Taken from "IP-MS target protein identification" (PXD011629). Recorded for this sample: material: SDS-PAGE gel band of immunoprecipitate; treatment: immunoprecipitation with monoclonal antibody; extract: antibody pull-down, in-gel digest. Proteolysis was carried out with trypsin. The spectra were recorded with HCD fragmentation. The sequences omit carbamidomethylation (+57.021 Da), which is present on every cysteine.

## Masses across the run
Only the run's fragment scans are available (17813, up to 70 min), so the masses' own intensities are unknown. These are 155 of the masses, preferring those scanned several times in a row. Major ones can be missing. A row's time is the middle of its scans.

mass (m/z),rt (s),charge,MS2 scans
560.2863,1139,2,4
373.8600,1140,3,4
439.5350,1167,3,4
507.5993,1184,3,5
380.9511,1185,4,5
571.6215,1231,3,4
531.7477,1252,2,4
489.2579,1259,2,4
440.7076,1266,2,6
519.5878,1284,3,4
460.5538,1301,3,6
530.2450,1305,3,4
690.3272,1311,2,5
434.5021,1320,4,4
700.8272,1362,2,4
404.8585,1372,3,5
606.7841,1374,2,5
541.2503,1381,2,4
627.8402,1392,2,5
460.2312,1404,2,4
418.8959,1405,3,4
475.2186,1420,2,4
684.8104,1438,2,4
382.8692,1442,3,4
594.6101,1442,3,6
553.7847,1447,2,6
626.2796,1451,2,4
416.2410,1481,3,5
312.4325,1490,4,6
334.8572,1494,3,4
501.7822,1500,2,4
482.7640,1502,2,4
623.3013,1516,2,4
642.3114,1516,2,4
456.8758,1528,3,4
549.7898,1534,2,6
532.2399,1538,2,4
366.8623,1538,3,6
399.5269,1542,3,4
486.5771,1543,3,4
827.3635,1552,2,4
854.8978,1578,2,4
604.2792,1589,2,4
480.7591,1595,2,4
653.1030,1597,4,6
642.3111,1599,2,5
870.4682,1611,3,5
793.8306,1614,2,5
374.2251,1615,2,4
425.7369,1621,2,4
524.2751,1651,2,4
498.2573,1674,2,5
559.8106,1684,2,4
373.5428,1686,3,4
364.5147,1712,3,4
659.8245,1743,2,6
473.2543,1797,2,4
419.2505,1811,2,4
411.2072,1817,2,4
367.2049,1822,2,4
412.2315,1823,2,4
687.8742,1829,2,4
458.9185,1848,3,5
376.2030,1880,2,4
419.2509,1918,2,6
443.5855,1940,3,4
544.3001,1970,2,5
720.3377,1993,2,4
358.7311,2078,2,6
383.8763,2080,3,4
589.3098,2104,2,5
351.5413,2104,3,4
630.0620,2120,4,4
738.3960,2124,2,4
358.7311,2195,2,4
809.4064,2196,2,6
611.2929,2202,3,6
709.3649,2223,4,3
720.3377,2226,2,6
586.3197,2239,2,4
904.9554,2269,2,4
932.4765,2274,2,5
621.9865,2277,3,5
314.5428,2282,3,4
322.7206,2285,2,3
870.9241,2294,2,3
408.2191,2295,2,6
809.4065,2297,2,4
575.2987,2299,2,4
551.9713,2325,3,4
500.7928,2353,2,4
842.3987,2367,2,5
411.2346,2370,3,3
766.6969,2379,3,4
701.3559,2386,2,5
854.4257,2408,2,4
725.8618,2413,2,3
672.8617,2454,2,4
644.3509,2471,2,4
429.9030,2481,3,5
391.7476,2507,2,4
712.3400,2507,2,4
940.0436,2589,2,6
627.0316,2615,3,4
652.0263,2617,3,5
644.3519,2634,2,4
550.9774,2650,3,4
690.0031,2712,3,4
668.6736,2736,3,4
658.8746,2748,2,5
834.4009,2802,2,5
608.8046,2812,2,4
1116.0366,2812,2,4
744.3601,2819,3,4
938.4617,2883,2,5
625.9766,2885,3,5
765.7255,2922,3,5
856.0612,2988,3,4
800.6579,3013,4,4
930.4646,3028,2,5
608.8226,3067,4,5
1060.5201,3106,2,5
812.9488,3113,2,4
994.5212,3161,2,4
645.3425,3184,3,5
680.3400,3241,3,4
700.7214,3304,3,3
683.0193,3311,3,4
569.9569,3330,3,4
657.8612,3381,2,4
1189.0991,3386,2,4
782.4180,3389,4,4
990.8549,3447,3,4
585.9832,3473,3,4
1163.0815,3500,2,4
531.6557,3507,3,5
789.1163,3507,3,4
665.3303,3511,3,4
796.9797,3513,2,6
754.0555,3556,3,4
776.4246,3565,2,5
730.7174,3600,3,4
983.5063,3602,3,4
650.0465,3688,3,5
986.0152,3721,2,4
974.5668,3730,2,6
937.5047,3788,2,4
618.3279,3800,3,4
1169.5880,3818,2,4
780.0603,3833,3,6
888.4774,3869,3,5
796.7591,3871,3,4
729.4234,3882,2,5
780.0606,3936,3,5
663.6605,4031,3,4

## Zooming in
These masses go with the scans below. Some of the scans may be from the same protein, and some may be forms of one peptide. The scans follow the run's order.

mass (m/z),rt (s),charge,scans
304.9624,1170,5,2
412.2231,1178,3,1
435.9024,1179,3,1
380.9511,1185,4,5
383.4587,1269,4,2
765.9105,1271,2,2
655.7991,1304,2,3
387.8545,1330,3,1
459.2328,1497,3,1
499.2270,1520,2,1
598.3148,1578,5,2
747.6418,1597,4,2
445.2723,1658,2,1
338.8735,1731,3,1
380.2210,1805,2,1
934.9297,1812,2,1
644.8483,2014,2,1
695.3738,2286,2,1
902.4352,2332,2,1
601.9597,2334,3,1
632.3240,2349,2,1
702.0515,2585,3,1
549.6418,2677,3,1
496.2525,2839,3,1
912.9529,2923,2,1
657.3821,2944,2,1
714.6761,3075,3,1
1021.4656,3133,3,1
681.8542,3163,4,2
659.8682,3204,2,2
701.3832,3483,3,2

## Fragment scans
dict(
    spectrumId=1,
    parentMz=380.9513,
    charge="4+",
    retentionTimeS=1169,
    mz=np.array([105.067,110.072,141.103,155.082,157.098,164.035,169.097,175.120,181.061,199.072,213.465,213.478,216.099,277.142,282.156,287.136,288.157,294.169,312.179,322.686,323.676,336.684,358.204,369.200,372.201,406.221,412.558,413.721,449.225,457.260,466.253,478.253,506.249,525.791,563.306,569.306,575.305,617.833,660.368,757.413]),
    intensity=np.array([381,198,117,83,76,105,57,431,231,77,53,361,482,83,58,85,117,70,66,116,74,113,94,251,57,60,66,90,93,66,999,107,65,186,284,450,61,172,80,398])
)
Peaks accounted for:
  110.072 imm(H)
  141.103 internal-AP-CO
  155.082 internal-PG
  169.097 internal-AP
  175.120 y1+
  199.072 b2-NH3+
  216.099 b2+
  282.156 y5++
  287.136 b3+
  294.169 y2-H2O+
  312.179 y2+
  369.200 y3+
  449.225 y4-NH3+
  457.260 y8++
  466.253 y4+
  478.253 internal-PSHR
  525.791 y9++
  563.306 y5+
  569.306 y10++
  575.305 internal-PSHRP
  617.833 y11++
  757.413 y7+
Possible sequences:
* SQAPSHRPPPPGHR: very strong, 99%
From: T-cell surface antigen CD2 (CD2, P06729, Homo sapiens)

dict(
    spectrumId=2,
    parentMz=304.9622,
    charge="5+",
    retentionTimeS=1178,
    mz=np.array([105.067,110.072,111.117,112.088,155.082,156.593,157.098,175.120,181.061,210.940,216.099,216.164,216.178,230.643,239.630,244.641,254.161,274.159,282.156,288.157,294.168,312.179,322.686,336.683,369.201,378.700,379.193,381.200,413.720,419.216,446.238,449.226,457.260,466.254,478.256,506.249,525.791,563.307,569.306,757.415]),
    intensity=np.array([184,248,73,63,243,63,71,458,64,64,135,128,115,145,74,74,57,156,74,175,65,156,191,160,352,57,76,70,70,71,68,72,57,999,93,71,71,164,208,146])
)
The same neutral mass as scan 1, at another charge and at about the same time. Recurring here: scan 1's y3+, y4+, y5+, y5++, y7+, y8++, y9++ and y10++.
Peaks accounted for:
  110.072 imm(H)
  112.088 imm(R-NH3)
  155.082 internal-PG
  156.593 y2++
  175.120 y1+
  216.099 b2+
  254.161 internal-RP
  282.156 y5++
  294.168 y2-H2O+
  312.179 y2+
  369.201 y3+
  381.200 internal-SHR
  446.238 internal-PPPPG
  449.226 y4-NH3+
  457.260 y8++
  466.254 y4+
  478.256 internal-PSHR
  525.791 y9++
  563.307 y5+
  569.306 y10++
  757.415 y7+
Possible sequences:
* SQAPSHRPPPPGHR: very strong, 99%
From: T-cell surface antigen CD2 (CD2, P06729, Homo sapiens)

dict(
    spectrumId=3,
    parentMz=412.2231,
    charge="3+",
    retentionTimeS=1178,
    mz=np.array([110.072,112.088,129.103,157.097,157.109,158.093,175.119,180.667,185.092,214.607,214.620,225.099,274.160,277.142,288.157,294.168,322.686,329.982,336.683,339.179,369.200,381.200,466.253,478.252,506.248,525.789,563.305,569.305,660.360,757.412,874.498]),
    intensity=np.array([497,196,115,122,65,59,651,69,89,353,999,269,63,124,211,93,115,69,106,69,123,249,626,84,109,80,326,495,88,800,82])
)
Relative to scan 2, this peptide measures about 286.13 Da lighter. Shared peaks include that scan's y1+, y3+, y4+, y5+, y7+, y9++ and y10++.
Peaks accounted for:
  110.072 imm(H)
  112.088 imm(R-NH3)
  157.097 a2+
  157.109 y1-H2O+
  158.093 y1-NH3+
  175.119 y1+
  185.092 b2+
  225.099 internal-SH
  288.157 b5++
  294.168 y2-H2O+
  336.683 b6++
  369.200 y3+
  381.200 internal-SHR
  466.253 y4+
  478.252 b4+
  525.789 y9++
  563.305 y5+
  569.305 y10++
  660.360 y6+
  757.412 y7+
Possible sequences:
* PSHRPPPPGHR: very strong, 99%
From: T-cell surface antigen CD2 (CD2, P06729, Homo sapiens)

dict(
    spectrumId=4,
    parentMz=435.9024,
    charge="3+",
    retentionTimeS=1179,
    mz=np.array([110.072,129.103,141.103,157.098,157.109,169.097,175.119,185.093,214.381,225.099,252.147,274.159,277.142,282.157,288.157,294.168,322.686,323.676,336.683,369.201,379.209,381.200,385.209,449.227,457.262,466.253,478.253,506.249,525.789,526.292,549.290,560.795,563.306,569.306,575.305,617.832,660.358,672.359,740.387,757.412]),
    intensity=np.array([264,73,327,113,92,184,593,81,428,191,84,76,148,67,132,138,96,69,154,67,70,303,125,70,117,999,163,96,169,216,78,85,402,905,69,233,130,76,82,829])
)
Compared with scan 3, this peptide measures about 71.04 Da heavier. Recurring here: scan 3's y1+, y3+, y4+, y5+, y6+, y7+, y9++ and y10++. Shifted by that mass, divided by the ion's charge: scan 3's b4+ to 549.290 (b5+ here), b5++ to 323.676 (b6++ here).
Peaks accounted for:
  110.072 imm(H)
  141.103 a2+
  157.098 internal-PS-CO
  157.109 y1-H2O+
  169.097 b2+
  175.119 y1+
  185.093 internal-PS
  225.099 internal-SH
  282.157 y5++
  294.168 y2-H2O+
  323.676 b6++
  369.201 y3+
  379.209 y7++
  381.200 internal-SHR
  449.227 y4-NH3+
  457.262 y8++
  466.253 y4+
  478.253 internal-PSHR
  525.789 y9++
  526.292 y9++ M+1
  549.290 b5+
  560.795 y10-NH3++
  563.306 y5+
  569.306 y10++
  575.305 internal-PSHRP
  617.832 y11++
  660.358 y6+
  672.359 internal-PSHRPP
  740.387 y7-NH3+
  757.412 y7+
Possible sequences:
* APSHRPPPPGHR: very strong, 99%
From: T-cell surface antigen CD2 (CD2, P06729, Homo sapiens)

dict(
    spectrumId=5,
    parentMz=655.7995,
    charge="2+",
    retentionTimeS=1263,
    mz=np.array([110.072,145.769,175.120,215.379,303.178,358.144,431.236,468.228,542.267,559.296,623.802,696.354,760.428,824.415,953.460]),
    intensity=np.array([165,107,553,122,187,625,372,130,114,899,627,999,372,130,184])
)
Peaks accounted for:
  110.072 imm(H)
  175.120 y1+
  303.178 y2+
  358.144 b3+
  431.236 y3+
  468.228 y7-H2O++
  542.267 y4-NH3+
  559.296 y4+
  623.802 precursor-CH4SO++
  696.354 y5+
  824.415 y6+
  953.460 y7+
Possible sequences:
* [Gln->pyro-Glu]-QVM[Oxidation]EQHQQQR: very strong, 99%
From: Ena/VASP-like protein (EVL, Q9UI08, Homo sapiens)

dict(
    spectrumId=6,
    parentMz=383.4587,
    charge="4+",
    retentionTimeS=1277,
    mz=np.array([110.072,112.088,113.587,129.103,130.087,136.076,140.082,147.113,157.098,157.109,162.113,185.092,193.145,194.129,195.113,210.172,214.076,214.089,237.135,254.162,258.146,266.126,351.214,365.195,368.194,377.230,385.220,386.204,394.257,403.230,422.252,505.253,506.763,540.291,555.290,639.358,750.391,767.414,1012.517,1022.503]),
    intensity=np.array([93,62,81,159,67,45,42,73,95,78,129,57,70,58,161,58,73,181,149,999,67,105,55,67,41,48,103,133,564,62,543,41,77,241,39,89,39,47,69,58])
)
Peaks accounted for:
  110.072 imm(H)
  112.088 imm(R-NH3)
  129.103 y1-H2O+
  130.087 y1-NH3+
  147.113 y1+
  157.098 internal-PS-CO
  185.092 internal-PS
  195.113 internal-PP
  237.135 b2-NH3+
  254.162 b2+
  258.146 y2-NH3+
  266.126 internal-HQ
  351.214 b3+
  365.195 internal-QVH
  385.220 y3-H2O+
  386.204 y3-NH3+
  394.257 a4+
  403.230 y3+
  422.252 b4+
  506.763 y9++
  540.291 y4+
  555.290 y10++
  639.358 y5+
  750.391 y6-NH3+
  767.414 y6+
  1012.517 y9+
Possible sequences:
* RPPAPSGTQVHQQK: very strong, 99%
From: T-cell surface antigen CD2 (CD2, P06729, Homo sapiens)

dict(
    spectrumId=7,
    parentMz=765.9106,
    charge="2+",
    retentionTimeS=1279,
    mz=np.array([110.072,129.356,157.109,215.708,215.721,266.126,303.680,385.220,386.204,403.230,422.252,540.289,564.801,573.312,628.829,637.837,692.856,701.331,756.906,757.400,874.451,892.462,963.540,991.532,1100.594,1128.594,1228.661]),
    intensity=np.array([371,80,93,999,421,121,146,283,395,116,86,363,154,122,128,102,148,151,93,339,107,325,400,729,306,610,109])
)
The same neutral mass as scan 6, at another charge and at about the same time. The peaks in common include that scan's b4+, y3+ and y4+.
Peaks accounted for:
  110.072 imm(H)
  266.126 internal-HQ
  385.220 y3-H2O+
  386.204 y3-NH3+
  403.230 y3+
  422.252 b4+
  540.289 y4+
  564.801 b11++
  628.829 b12++
  692.856 b13++
  756.906 precursor-H2O++
  757.400 precursor-NH3++
  874.451 b9-H2O+
  892.462 b9+
  963.540 a10+
  991.532 b10+
  1100.594 a11+
  1128.594 b11+
Possible sequences:
* RPPAPSGTQVHQQK: strong, 90%
From: T-cell surface antigen CD2 (CD2, P06729, Homo sapiens)

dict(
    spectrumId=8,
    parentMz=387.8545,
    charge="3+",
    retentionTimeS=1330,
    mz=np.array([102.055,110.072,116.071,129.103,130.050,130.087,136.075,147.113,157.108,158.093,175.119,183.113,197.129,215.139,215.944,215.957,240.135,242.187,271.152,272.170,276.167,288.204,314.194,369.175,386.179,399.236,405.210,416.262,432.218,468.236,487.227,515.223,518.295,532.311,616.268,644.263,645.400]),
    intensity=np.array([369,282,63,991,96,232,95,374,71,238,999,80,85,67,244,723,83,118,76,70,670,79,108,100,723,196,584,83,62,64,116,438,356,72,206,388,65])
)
Peaks accounted for:
  102.055 imm(E)
  157.108 y1-H2O+
  158.093 y1-NH3+
  175.119 y1+
  271.152 b2+
  276.167 y2+
  386.179 b3+
  405.210 y3+
  487.227 a4+
  515.223 b4+
  518.295 y4+
  616.268 a5+
  644.263 b5+
Possible sequences:
* RNDEELETR: very strong, 99%
From: T-cell surface antigen CD2 (CD2, P06729, Homo sapiens)

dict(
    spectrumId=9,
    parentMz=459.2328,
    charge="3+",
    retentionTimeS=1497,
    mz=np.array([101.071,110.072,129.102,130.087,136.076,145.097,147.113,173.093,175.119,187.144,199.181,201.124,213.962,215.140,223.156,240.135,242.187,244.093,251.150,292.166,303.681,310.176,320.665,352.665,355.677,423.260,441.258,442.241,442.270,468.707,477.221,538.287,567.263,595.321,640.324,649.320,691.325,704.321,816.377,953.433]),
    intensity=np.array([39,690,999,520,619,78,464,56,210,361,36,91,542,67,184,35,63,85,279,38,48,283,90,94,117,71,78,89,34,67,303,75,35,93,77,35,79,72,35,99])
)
Peaks accounted for:
  101.071 imm(Q)
  110.072 imm(H)
  129.102 y1-H2O+
  130.087 y1-NH3+
  136.076 imm(Y)
  147.113 y1+
  223.156 a2+
  242.187 internal-LK
  244.093 internal-DQ
  251.150 b2+
  292.166 y2-H2O+
  310.176 y2+
  355.677 b6++
  423.260 y3+
  468.707 b8-NH3++
  477.221 b8++
  538.287 y4+
  595.321 b5+
  649.320 y5-NH3+
  953.433 b8+
Possible sequences:
* HLKTDDQDIYK: very strong, 99%
From: T-cell surface antigen CD2 (CD2, P06729, Homo sapiens)

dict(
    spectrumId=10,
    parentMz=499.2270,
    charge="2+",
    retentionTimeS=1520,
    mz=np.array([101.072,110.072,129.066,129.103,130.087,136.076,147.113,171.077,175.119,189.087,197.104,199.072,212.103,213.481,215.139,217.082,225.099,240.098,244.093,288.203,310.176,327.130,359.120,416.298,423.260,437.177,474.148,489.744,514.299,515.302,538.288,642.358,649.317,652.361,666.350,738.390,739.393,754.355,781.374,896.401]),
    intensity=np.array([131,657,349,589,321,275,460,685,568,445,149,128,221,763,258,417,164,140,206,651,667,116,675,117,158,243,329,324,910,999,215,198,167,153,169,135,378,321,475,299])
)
Against scan 9, the neutral mass is about 378.24 Da lighter. The peaks in common include that scan's y1+, y2+, y3+ and y4+. Moved by the same mass: that scan's b5+ to 217.082 (b2+ here).
Peaks accounted for:
  101.072 imm(Q)
  129.103 y1-H2O+
  130.087 y1-NH3+
  136.076 imm(Y)
  147.113 y1+
  189.087 a2+
  199.072 b2-H2O+
  217.082 b2+
  310.176 y2+
  359.120 internal-DDQ
  423.260 y3+
  474.148 internal-DDQD
  538.288 y4+
  649.317 y5-NH3+
  666.350 y5+
  781.374 y6+
  896.401 y7+
Possible sequences:
* TDDQDIYK: very strong, 99%
From: T-cell surface antigen CD2 (CD2, P06729, Homo sapiens)

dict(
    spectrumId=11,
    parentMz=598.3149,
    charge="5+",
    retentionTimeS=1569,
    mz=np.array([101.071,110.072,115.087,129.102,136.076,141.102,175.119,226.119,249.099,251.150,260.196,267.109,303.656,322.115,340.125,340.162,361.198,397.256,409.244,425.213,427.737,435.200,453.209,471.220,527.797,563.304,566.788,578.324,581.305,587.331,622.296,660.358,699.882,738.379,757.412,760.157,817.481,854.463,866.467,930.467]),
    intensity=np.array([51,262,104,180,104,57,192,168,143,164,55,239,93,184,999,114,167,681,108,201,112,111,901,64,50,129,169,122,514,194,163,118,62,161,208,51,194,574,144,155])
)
Peaks accounted for:
  101.071 imm(Q)
  110.072 imm(H)
  175.119 y1+
  340.162 internal-PQN
  409.244 b7++
  427.737 y8++
  527.797 b10-H2O++
  563.304 y5+
  578.324 b11-H2O++
  587.331 b11++
  622.296 internal-PATSQH
  660.358 y6+
  699.882 b13++
  738.379 y14++
  757.412 y7+
  817.481 b7+
  854.463 y8+
Possible sequences:
* GRKPHQIPASTPQNPATSQHPPPPPGHR: strong, 90%
From: T-cell surface antigen CD2 (CD2, P06729, Homo sapiens)

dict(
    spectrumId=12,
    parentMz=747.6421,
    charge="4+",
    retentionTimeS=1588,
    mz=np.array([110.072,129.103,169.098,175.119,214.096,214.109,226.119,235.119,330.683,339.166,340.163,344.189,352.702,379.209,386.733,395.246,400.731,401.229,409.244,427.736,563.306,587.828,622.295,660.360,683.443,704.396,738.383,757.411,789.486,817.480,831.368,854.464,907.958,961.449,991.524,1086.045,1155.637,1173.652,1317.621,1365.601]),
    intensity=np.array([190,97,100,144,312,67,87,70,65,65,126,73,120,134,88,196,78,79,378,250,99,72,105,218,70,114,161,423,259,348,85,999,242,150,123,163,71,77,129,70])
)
The same neutral mass as scan 11, in a different charge state and at about the same time. Shared peaks include scan 11's b7++, y1+, y5+, y6+, y7+, y8+, y8++ and y14++.
Peaks accounted for:
  110.072 imm(H)
  169.098 internal-PA
  175.119 y1+
  226.119 internal-PQ
  235.119 internal-PH
  330.683 y6++
  340.163 internal-PQN
  344.189 b6-NH3++
  352.702 b6++
  379.209 y7++
  400.731 b7-NH3++
  401.229 b7-NH3++ M+1
  409.244 b7++
  427.736 y8++
  563.306 y5+
  622.295 internal-PATSQH
  660.360 y6+
  704.396 b6+
  738.383 y14++
  757.411 y7+
  789.486 a7+
  817.480 b7+
  854.464 y8+
  907.958 y17++
  991.524 y9+
  1086.045 y21++
  1155.637 b11-H2O+
  1173.652 b11+
Possible sequences:
* GRKPHQIPASTPQNPATSQHPPPPPGHR: strong, 90%
From: T-cell surface antigen CD2 (CD2, P06729, Homo sapiens)

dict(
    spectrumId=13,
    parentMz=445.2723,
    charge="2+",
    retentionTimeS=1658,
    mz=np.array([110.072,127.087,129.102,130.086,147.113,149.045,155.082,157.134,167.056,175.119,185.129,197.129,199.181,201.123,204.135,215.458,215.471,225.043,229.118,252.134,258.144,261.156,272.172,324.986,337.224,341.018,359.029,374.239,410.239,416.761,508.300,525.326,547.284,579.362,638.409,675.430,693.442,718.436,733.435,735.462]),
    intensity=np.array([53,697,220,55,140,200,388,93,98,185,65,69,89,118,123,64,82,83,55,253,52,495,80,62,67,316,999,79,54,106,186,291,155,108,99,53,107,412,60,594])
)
Peaks accounted for:
  127.087 a2+
  155.082 b2+
  175.119 y1+
  252.134 b3+
  272.172 y2+
  416.761 y7++
  508.300 y4-NH3+
  525.326 y4+
  638.409 y5+
  718.436 y6-NH3+
  735.462 y6+
Possible sequences:
* GPPLPRPR: very strong, 99%
From: T-cell surface antigen CD2 (CD2, P06729, Homo sapiens)

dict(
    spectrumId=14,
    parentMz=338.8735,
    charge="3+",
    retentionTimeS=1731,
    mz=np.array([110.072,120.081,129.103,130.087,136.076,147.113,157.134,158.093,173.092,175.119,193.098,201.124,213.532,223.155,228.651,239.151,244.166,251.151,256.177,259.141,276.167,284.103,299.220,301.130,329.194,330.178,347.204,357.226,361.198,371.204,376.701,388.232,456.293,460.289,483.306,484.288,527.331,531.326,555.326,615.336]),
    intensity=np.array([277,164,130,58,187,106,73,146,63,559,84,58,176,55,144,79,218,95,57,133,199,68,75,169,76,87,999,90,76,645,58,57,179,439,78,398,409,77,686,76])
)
Peaks accounted for:
  158.093 y1-NH3+
  173.092 internal-AT
  175.119 y1+
  239.151 b2-NH3+
  256.177 b2+
  259.141 y2-NH3+
  276.167 y2+
  329.194 y3-H2O+
  330.178 y3-NH3+
  347.204 y3+
  371.204 b3+
  456.293 a4+
  460.289 y4+
  484.288 b4+
  527.331 a5+
  531.326 y5+
  555.326 b5+
Possible sequences:
* VRDIAIATR: very strong, 99%
From: ATPase family AAA domain-containing protein 3A (ATAD3A, Q9NVI7, Homo sapiens) (or a close relative)

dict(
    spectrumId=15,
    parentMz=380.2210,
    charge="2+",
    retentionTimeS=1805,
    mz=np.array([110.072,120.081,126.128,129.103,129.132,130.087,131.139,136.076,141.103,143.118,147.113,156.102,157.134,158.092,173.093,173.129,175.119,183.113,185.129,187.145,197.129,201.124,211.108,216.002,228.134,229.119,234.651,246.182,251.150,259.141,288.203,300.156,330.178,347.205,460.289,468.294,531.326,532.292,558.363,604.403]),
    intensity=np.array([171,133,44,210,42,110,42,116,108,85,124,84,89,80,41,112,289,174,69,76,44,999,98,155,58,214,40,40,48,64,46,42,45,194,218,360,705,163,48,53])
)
Against scan 14, the neutral mass is about 255.17 Da lighter. The peaks in common include scan 14's y1+, y3+, y4+ and y5+. Moved by the same mass: scan 14's b4+ to 229.119 (b2+ here), b5+ to 300.156 (b3+ here).
Peaks accounted for:
  157.134 internal-IA-CO
  158.092 y1-NH3+
  173.093 internal-AT
  175.119 y1+
  185.129 internal-IA
  201.124 a2+
  211.108 b2-H2O+
  229.119 b2+
  259.141 y2-NH3+
  300.156 b3+
  330.178 y3-NH3+
  347.205 y3+
  460.289 y4+
  531.326 y5+
Possible sequences:
* DIAIATR: strong, 90%
From: ATPase family AAA domain-containing protein 3A (ATAD3A, Q9NVI7, Homo sapiens) (or a close relative)

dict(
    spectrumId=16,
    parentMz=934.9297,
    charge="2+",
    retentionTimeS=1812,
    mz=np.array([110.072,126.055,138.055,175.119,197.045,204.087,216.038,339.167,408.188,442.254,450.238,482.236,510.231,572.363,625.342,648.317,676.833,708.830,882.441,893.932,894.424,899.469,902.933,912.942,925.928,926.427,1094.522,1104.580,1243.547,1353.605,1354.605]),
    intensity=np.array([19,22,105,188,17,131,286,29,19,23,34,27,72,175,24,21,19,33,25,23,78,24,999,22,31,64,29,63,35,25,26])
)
Peaks accounted for:
  175.119 y1+
  339.167 b3+
  442.254 y3-NH3+
  482.236 a5+
  510.231 b5+
  572.363 y4+
  676.833 y12-CH4SO++
  708.830 y12++
  899.469 y7-CH4SO+
  902.933 precursor-CH4SO++
  925.928 precursor-H2O++
  926.427 precursor-NH3++
Possible sequences:
* [Gln->pyro-Glu]-QVQNGPSPDEM[Oxidation]DIQRR: strong, 90%
From: Ena/VASP-like protein (EVL, Q9UI08, Homo sapiens)

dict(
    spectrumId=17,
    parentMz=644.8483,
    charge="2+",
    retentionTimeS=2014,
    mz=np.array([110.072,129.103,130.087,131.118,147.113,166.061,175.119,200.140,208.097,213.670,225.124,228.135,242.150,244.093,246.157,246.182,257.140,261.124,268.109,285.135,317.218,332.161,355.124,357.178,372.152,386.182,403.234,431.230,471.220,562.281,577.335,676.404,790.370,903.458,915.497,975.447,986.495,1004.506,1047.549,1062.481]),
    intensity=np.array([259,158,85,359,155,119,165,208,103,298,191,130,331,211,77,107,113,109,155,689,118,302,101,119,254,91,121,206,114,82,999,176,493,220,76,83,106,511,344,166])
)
Peaks accounted for:
  129.103 y1-H2O+
  130.087 y1-NH3+
  147.113 y1+
  225.124 b2-NH3+
  242.150 b2+
  246.182 y2+
  317.218 y3+
  332.161 internal-PYA
  357.178 b3+
  372.152 internal-QDQ
  431.230 internal-VPYA
  471.220 internal-DQQV
  577.335 y5+
  676.404 y6+
  915.497 y8-NH3+
  1047.549 y9+
Possible sequences:
* LQDQQVPYAVK: very strong, 99%
From: Chitinase-3-like protein 2 (CHI3L2, Q15782, Homo sapiens)

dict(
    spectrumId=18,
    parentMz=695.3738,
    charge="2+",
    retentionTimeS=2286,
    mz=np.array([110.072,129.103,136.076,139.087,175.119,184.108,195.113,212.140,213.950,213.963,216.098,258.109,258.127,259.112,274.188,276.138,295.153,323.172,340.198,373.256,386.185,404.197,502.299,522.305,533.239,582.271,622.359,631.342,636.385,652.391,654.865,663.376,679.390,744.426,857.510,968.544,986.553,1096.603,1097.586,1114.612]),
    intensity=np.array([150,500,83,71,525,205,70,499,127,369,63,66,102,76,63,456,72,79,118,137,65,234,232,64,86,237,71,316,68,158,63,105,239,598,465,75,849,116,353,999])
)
Peaks accounted for:
  175.119 y1+
  212.140 b2-CH4SO+
  258.109 internal-QE
  258.127 b2-H2O+
  259.112 b2-NH3+
  274.188 y2+
  276.138 b2+
  340.198 b3-CH4SO+
  373.256 y3+
  386.185 b3-H2O+
  404.197 b3+
  502.299 y4+
  533.239 b4+
  631.342 y5+
  663.376 precursor-CH4SO++
  744.426 y6+
  857.510 y7+
  968.544 y8-H2O+
  986.553 y8+
  1096.603 y9-H2O+
  1097.586 y9-NH3+
  1114.612 y9+
Possible sequences:
* M[Oxidation]KQEILEEVVR: very strong, 99%
From: Ena/VASP-like protein (EVL, Q9UI08, Homo sapiens)

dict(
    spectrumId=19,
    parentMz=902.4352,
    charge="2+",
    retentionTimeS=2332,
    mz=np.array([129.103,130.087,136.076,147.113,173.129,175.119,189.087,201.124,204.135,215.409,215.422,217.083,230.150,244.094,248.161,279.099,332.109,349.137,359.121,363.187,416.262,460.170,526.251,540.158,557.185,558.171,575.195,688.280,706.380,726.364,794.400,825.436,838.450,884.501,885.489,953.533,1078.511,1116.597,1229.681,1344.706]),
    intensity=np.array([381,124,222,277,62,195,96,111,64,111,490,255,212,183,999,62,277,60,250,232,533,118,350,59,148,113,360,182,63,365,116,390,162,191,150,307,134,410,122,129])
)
Against scan 10, the neutral mass is about 806.42 Da heavier. Recurring here: scan 10's b2+ and y1+. Shifted by that mass: that scan's y2+ to 1116.597 (y9+ here), y3+ to 1229.681 (y10+ here), y4+ to 1344.706 (y11+ here).
Peaks accounted for:
  129.103 y1-H2O+
  130.087 y1-NH3+
  136.076 imm(Y)
  147.113 y1+
  173.129 internal-SI-CO
  189.087 a2+
  201.124 internal-SI
  217.083 b2+
  230.150 y2-H2O+
  244.094 internal-DQ
  248.161 y2+
  279.099 internal-YD
  332.109 b3+
  359.121 internal-DDQ
  363.187 y3+
  460.170 b4+
  526.251 y4+
  557.185 b5-H2O+
  558.171 b5-NH3+
  575.195 b5+
  688.280 b6+
  726.364 y6+
  794.400 y13++
  825.436 y7+
  953.533 y8+
  1078.511 b9+
  1116.597 y9+
  1229.681 y10+
  1344.706 y11+
Possible sequences:
* TDDQDIYKVSIYDTK: very strong, 99%
From: T-cell surface antigen CD2 (CD2, P06729, Homo sapiens)

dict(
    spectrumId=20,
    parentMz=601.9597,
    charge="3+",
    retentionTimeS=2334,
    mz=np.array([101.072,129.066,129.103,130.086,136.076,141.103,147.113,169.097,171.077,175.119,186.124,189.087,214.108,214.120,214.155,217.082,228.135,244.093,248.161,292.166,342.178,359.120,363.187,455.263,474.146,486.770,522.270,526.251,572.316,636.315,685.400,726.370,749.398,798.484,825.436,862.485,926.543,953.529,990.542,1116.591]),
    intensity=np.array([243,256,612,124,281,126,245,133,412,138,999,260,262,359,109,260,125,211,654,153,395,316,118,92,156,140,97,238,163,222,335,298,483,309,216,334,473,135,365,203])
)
Same neutral mass as scan 19, at another charge and at about the same time. Recurring here: that scan's y1+, y2+, y3+, y4+, y6+, y7+, y8+ and y9+.
Peaks accounted for:
  101.072 imm(Q)
  129.103 y1-H2O+
  130.086 y1-NH3+
  136.076 imm(Y)
  147.113 y1+
  189.087 a2+
  217.082 b2+
  248.161 y2+
  359.120 internal-DDQ
  363.187 y3+
  474.146 internal-DDQD
  526.251 y4+
  726.370 y6+
  825.436 y7+
  953.529 y8+
  1116.591 y9+
Possible sequences:
* TDDQDIYKVSIYDTK: very strong, 99%
From: T-cell surface antigen CD2 (CD2, P06729, Homo sapiens)
Apparently also in the isolation window: NVQILNM[Oxidation]VTR (2+), giving y1+ 175.119, b2+ 214.120, b3+ 342.178, b4+ 455.263, y4+ 522.270, y5+ 636.315, y6+ 749.398, y7+ 862.485, y8+ 990.542

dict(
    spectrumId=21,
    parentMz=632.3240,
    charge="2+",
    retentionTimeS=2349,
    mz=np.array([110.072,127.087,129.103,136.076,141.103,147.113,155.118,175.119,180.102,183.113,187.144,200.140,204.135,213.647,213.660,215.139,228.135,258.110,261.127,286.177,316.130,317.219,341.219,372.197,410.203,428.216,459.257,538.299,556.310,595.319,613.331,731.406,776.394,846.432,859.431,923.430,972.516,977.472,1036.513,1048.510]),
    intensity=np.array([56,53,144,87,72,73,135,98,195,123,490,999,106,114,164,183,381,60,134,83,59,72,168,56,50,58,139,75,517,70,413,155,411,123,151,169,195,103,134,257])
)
Peaks accounted for:
  129.103 y1-H2O+
  136.076 imm(Y)
  147.113 y1+
  200.140 a2+
  204.135 y2+
  228.135 b2+
  261.127 internal-LM[Oxidation]
  341.219 b3+
  410.203 internal-PPGTG
  459.257 y5+
  538.299 y6-H2O+
  556.310 y6+
  595.319 y7-H2O+
  613.331 y7+
  776.394 y8+
  859.431 y9-CH4SO+
  923.430 y9+
  972.516 y10-CH4SO+
  1036.513 y10+
Possible sequences:
* NILM[Oxidation]YGPPGTGK: very strong, 99%
From: ATPase family AAA domain-containing protein 3A (ATAD3A, Q9NVI7, Homo sapiens)

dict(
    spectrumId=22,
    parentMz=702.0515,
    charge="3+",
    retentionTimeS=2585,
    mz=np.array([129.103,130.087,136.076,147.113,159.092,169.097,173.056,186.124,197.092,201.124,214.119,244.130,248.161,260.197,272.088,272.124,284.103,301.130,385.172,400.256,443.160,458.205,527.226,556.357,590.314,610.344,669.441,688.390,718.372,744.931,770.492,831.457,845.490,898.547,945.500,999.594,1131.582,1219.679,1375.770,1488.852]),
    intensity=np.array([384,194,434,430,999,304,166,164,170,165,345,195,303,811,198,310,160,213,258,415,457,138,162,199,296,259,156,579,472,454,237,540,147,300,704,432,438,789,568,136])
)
Peaks accounted for: no assignments
Possible sequences: unassigned
Part of the spectrum fits: VNNSSLIGVGYTQTLRPGVK (3+), giving y1+ 147.113, b2+ 214.119, y4+ 400.256, y5+ 556.357, y6+ 669.441, y7+ 770.492, y8+ 898.547, y9+ 999.594, y11+ 1219.679, y13+ 1375.770, y14+ 1488.852

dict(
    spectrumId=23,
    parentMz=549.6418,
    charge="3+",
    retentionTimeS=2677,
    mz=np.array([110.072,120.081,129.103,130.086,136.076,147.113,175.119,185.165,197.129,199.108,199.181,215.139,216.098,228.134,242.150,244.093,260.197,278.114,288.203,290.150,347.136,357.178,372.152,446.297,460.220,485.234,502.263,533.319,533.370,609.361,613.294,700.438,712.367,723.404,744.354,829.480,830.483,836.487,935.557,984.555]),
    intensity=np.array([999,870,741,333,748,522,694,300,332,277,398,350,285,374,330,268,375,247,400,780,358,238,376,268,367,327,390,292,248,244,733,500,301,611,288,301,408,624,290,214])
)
Peaks accounted for:
  129.103 y1-H2O+
  130.086 y1-NH3+
  136.076 imm(Y)
  147.113 y1+
  215.139 y4-NH3++
  242.150 b2+
  357.178 b3+
  372.152 internal-QDQ
  446.297 y4+
  485.234 b4+
  609.361 y5+
  613.294 b5+
  712.367 b6+
  723.404 y6+
  836.487 y7+
  935.557 y8+
Possible sequences:
* LQDQQVVINYSIVK: very strong, 98%
From: Ena/VASP-like protein (EVL, Q9UI08, Homo sapiens)

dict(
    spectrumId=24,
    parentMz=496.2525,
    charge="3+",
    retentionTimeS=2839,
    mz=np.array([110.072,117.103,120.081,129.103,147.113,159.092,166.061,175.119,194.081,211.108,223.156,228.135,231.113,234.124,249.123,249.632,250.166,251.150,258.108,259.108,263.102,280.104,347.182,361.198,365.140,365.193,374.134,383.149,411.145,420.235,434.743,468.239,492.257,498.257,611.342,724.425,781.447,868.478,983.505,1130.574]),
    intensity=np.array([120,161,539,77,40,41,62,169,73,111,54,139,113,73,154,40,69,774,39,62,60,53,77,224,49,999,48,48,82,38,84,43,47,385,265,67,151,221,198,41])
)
Peaks accounted for:
  110.072 imm(H)
  120.081 imm(F)
  159.092 imm(W)
  175.119 y1+
  211.108 b2-NH3+
  223.156 internal-LH-CO
  228.135 b2+
  249.632 y3++
  251.150 internal-LH
  258.108 internal-QE
  263.102 internal-FD
  361.198 y2+
  434.743 y7++
  492.257 y8++
  498.257 y3+
  611.342 y4+
  724.425 y5+
  781.447 y6+
  868.478 y7+
  983.505 y8+
  1130.574 y9+
Possible sequences:
* VQEFDSGLLHWR: very strong, 99%
From: AT-rich interactive domain-containing protein 1A (ARID1A, O14497, Homo sapiens)

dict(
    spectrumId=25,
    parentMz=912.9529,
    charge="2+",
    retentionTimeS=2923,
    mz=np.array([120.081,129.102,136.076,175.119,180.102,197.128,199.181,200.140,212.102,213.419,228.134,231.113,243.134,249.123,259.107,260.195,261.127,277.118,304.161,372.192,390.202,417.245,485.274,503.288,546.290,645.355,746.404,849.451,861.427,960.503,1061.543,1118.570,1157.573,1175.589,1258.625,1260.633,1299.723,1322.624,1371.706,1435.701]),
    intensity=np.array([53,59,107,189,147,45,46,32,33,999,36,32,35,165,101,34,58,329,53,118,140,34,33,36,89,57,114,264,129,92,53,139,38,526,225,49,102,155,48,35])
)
Peaks accounted for:
  120.081 imm(F)
  175.119 y1+
  243.134 internal-EL
  249.123 a2+
  259.107 b2-H2O+
  261.127 internal-LM[Oxidation]
  277.118 b2+
  304.161 y2+
  372.192 b3-H2O+
  390.202 b3+
  417.245 y3+
  485.274 b4-H2O+
  503.288 b4+
  546.290 y4+
  645.355 y5+
  746.404 y6+
  861.427 y7+
  960.503 y8+
  1061.543 y9+
  1118.570 y10+
  1157.573 y11-H2O+
  1175.589 y11+
  1258.625 y12-CH4SO+
  1322.624 y12+
  1371.706 y13-CH4SO+
  1435.701 y13+
Possible sequences:
* EFILM[Oxidation]GGTVDTVELER: very strong, 99%
From: Mitochondrial-processing peptidase subunit alpha (PMPCA, Q10713, Homo sapiens)

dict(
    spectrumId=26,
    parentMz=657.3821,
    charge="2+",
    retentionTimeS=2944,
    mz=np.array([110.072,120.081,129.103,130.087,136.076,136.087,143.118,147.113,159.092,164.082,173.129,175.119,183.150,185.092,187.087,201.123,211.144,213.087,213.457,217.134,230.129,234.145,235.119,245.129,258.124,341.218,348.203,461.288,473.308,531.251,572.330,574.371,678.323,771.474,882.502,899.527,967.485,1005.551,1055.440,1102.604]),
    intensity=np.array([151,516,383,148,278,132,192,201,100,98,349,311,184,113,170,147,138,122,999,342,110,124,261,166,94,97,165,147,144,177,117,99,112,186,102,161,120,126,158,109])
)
Peaks accounted for:
  120.081 imm(F)
  129.103 y1-H2O+
  130.087 y1-NH3+
  143.118 a2+
  147.113 y1+
  341.218 internal-ILN
  473.308 y4+
  572.330 y10++
  771.474 y7+
  882.502 y8-NH3+
  899.527 y8+
Possible sequences:
* AVPFQNAILNVK: strong, 90%
From: ADP-ribosylation factor-like protein 15 (arl15b, F1RDR4, Danio rerio)

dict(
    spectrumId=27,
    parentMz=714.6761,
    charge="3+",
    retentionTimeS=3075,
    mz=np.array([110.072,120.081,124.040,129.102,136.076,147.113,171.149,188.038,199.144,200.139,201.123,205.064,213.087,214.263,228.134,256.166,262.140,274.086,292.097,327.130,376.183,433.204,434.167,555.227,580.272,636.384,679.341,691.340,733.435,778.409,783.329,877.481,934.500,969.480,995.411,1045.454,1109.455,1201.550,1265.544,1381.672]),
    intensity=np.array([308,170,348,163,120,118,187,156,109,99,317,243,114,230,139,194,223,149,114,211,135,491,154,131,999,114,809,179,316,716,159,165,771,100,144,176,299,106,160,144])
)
Peaks accounted for:
  120.081 imm(F)
  129.102 y1-H2O+
  147.113 y1+
  778.409 y8+
  877.481 y9+
  1201.550 b9-CH4SO+
  1265.544 b9+
Possible sequences:
* [Acetyl]-FCPM[Oxidation]ICREIVKNGTGSSK: weak, 60%
* something else: weak, 40%
From: SKP1-like protein 21 (ZEAMMB73_Zm00001d027302, A0A1D6JK98, Zea mays), if the peptide is right

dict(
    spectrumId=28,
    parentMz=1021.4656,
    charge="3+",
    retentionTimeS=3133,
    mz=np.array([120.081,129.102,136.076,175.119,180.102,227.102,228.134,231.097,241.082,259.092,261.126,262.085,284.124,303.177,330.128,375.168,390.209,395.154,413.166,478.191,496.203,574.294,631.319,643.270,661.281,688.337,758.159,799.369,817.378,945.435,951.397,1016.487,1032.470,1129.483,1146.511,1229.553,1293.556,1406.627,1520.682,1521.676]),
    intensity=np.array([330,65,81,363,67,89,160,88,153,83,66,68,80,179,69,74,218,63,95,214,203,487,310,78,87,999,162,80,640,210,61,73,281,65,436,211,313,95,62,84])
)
Peaks accounted for:
  120.081 imm(F)
  175.119 y1+
  228.134 internal-LN
  231.097 a2+
  241.082 b2-H2O+
  259.092 b2+
  261.126 internal-M[Oxidation]L
  262.085 internal-M[Oxidation]N
  303.177 y2+
  330.128 b3+
  375.168 internal-NIM[Oxidation]
  390.209 y3+
  413.166 b4-H2O+
  574.294 y5+
  631.319 y6+
  661.281 b6-H2O+
  688.337 y7+
  799.369 y8-H2O+
  817.378 y8+
  945.435 y9+
  951.397 b9+
  1032.470 y10+
  1129.483 y11-NH3+
  1146.511 y11+
  1229.553 y12-CH4SO+
  1293.556 y12+
  1406.627 y13+
  1520.682 y14+
  1521.676 y14+ M+1
Possible sequences:
* EEATTFSNAM[Oxidation]LFALNIM[Oxidation]NSQEGGPSSQR: very strong, 99%
From: Ena/VASP-like protein (EVL, Q9UI08, Homo sapiens)

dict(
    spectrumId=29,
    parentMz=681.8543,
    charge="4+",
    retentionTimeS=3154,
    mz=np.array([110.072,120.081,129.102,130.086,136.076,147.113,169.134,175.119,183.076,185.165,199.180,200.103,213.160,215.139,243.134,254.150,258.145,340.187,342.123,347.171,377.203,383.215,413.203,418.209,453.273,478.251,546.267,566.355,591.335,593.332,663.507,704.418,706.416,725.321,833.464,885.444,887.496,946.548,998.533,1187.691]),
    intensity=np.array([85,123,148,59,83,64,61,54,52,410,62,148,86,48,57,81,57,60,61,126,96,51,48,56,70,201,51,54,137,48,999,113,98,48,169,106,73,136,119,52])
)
Peaks accounted for:
  110.072 imm(H)
  120.081 imm(F)
  129.102 y1-H2O+
  130.086 y1-NH3+
  136.076 imm(Y)
  147.113 y1+
  185.165 a2+
  213.160 b2+
  215.139 internal-IT
  243.134 internal-LE
  258.145 y2-H2O+
  342.123 internal-GM[Oxidation]H
  377.203 y3+
  478.251 y4+
  591.335 y5+
  704.418 y6+
  833.464 y7+
  946.548 y8+
  1187.691 y10+
Possible sequences:
* VIGM[Oxidation]HYFSPVDKM[Oxidation]QLLEIITTEK: strong, 90%
From: Trifunctional enzyme subunit alpha, mitochondrial (HADHA, P40939, Homo sapiens)

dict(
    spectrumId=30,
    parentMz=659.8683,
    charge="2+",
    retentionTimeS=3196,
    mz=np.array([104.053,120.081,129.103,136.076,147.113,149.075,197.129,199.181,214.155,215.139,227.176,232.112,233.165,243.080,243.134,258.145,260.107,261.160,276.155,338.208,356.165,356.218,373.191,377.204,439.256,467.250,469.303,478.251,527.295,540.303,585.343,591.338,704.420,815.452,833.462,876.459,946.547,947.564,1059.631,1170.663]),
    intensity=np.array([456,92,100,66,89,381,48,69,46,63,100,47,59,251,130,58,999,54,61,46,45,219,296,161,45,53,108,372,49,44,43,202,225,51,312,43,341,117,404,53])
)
Relative to scan 29, this peptide measures about 1405.67 Da lighter. Shared peaks include scan 29's y1+, y3+, y4+, y5+, y6+, y7+ and y8+.
Peaks accounted for:
  104.053 imm(M)
  129.103 y1-H2O+
  147.113 y1+
  197.129 internal-IT-H2O
  199.181 internal-LL-CO
  215.139 internal-IT
  227.176 internal-LL
  232.112 a2+
  243.080 b2-NH3+
  243.134 internal-LE
  258.145 y2-H2O+
  260.107 b2+
  276.155 y2+
  338.208 internal-LLE-H2O
  356.165 b3-NH3+
  356.218 internal-LLE
  373.191 b3+
  377.204 y3+
  469.303 internal-LLEI
  478.251 y4+
  585.343 y10-H2O++
  591.338 y5+
  704.420 y6+
  815.452 y7-H2O+
  833.462 y7+
  946.547 y8+
  1059.631 y9+
  1170.663 y10-NH3+
Possible sequences:
* MQLLEIITTEK: very strong, 99%
From: Trifunctional enzyme subunit alpha, mitochondrial (HADHA, P40939, Homo sapiens)

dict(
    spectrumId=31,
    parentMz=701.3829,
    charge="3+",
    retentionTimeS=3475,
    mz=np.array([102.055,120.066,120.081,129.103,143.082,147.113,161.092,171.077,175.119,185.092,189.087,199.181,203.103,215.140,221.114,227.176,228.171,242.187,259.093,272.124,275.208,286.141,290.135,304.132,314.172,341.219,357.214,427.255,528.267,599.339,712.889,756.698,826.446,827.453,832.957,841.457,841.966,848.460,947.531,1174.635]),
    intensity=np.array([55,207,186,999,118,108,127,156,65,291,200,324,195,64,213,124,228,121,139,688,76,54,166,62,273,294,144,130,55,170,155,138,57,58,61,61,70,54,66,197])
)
Peaks accounted for:
  102.055 y1-H2O+
  120.066 y1+
  203.103 y2-H2O+
  221.114 y2+
  228.171 b2+
  290.135 y3-H2O+
  357.214 b3+
  599.339 b5+
  712.889 b12++
  827.453 b7+
  832.957 b15-NH3++
  841.457 b15++
Possible sequences:
* VKEEIIDAIRQELSGISTT: strong, 90%
From: Ena/VASP-like protein (EVL, Q9UI08, Homo sapiens)

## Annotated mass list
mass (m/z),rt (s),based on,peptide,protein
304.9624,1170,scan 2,SQAPSHRPPPPGHR,CD2
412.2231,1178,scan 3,PSHRPPPPGHR,CD2
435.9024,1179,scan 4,APSHRPPPPGHR,CD2
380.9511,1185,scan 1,SQAPSHRPPPPGHR,CD2
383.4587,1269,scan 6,RPPAPSGTQVHQQK,CD2
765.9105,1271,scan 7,RPPAPSGTQVHQQK,CD2
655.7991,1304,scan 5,[Gln->pyro-Glu]-QVM[Oxidation]EQHQQQR,EVL
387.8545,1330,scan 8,RNDEELETR,CD2
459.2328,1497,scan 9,HLKTDDQDIYK,CD2
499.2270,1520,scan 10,TDDQDIYK,CD2
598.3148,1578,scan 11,GRKPHQIPASTPQNPATSQHPPPPPGHR,CD2
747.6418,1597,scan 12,GRKPHQIPASTPQNPATSQHPPPPPGHR,CD2
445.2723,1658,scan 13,GPPLPRPR,CD2
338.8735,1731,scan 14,VRDIAIATR,ATAD3A (or a close relative)
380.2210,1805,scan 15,DIAIATR,ATAD3A (or a close relative)
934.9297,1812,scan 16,[Gln->pyro-Glu]-QVQNGPSPDEM[Oxidation]DIQRR,EVL
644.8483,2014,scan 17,LQDQQVPYAVK,CHI3L2
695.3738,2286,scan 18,M[Oxidation]KQEILEEVVR,EVL
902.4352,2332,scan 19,TDDQDIYKVSIYDTK,CD2
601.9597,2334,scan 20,TDDQDIYKVSIYDTK,CD2
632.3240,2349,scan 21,NILM[Oxidation]YGPPGTGK,ATAD3A
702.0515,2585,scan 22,no label,-
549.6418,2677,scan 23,LQDQQVVINYSIVK,EVL
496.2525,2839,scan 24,VQEFDSGLLHWR,ARID1A
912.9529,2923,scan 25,EFILM[Oxidation]GGTVDTVELER,PMPCA
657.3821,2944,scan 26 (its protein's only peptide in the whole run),AVPFQNAILNVK,arl15b (rests on one peptide)
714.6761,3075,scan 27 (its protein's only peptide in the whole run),[Acetyl]-FCPM[Oxidation]ICREIVKNGTGSSK (uncertain),"SKP1-like protein 21 (A0A1D6JK98), if the peptide is right (rests on one peptide)"
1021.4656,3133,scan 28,EEATTFSNAM[Oxidation]LFALNIM[Oxidation]NSQEGGPSSQR,EVL
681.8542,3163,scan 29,VIGM[Oxidation]HYFSPVDKM[Oxidation]QLLEIITTEK,HADHA
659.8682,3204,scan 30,MQLLEIITTEK,HADHA
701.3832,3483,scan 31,VKEEIIDAIRQELSGISTT,EVL

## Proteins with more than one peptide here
- Scans 1, 2, 3, 4, 6, 7, 8, 9, 10, 11, 12, 13, 19 and 20: 10 peptides of T-cell surface antigen CD2 (CD2, P06729, Homo sapiens). These scans cover residues 96-113, 244-252, 262-303 and 311-332 of its 351 residues.
- Scans 5, 16, 18, 23, 28 and 31: 6 peptides of Ena/VASP-like protein (EVL, Q9UI08, Homo sapiens). These scans cover residues 54-67, 96-149, 383-393 and 398-416 of its 416 residues.
- Scans 14, 15 and 21: 3 peptides of ATPase family AAA domain-containing protein 3A (ATAD3A, Q9NVI7, Homo sapiens). These scans cover residues 328-336 and 347-358 of its 586 residues. 2 of the peptides could also come from a close relative.
- Scans 29 and 30: 2 peptides of Trifunctional enzyme subunit alpha, mitochondrial (HADHA, P40939, Homo sapiens). These scans cover residues 494-516 of its 763 residues.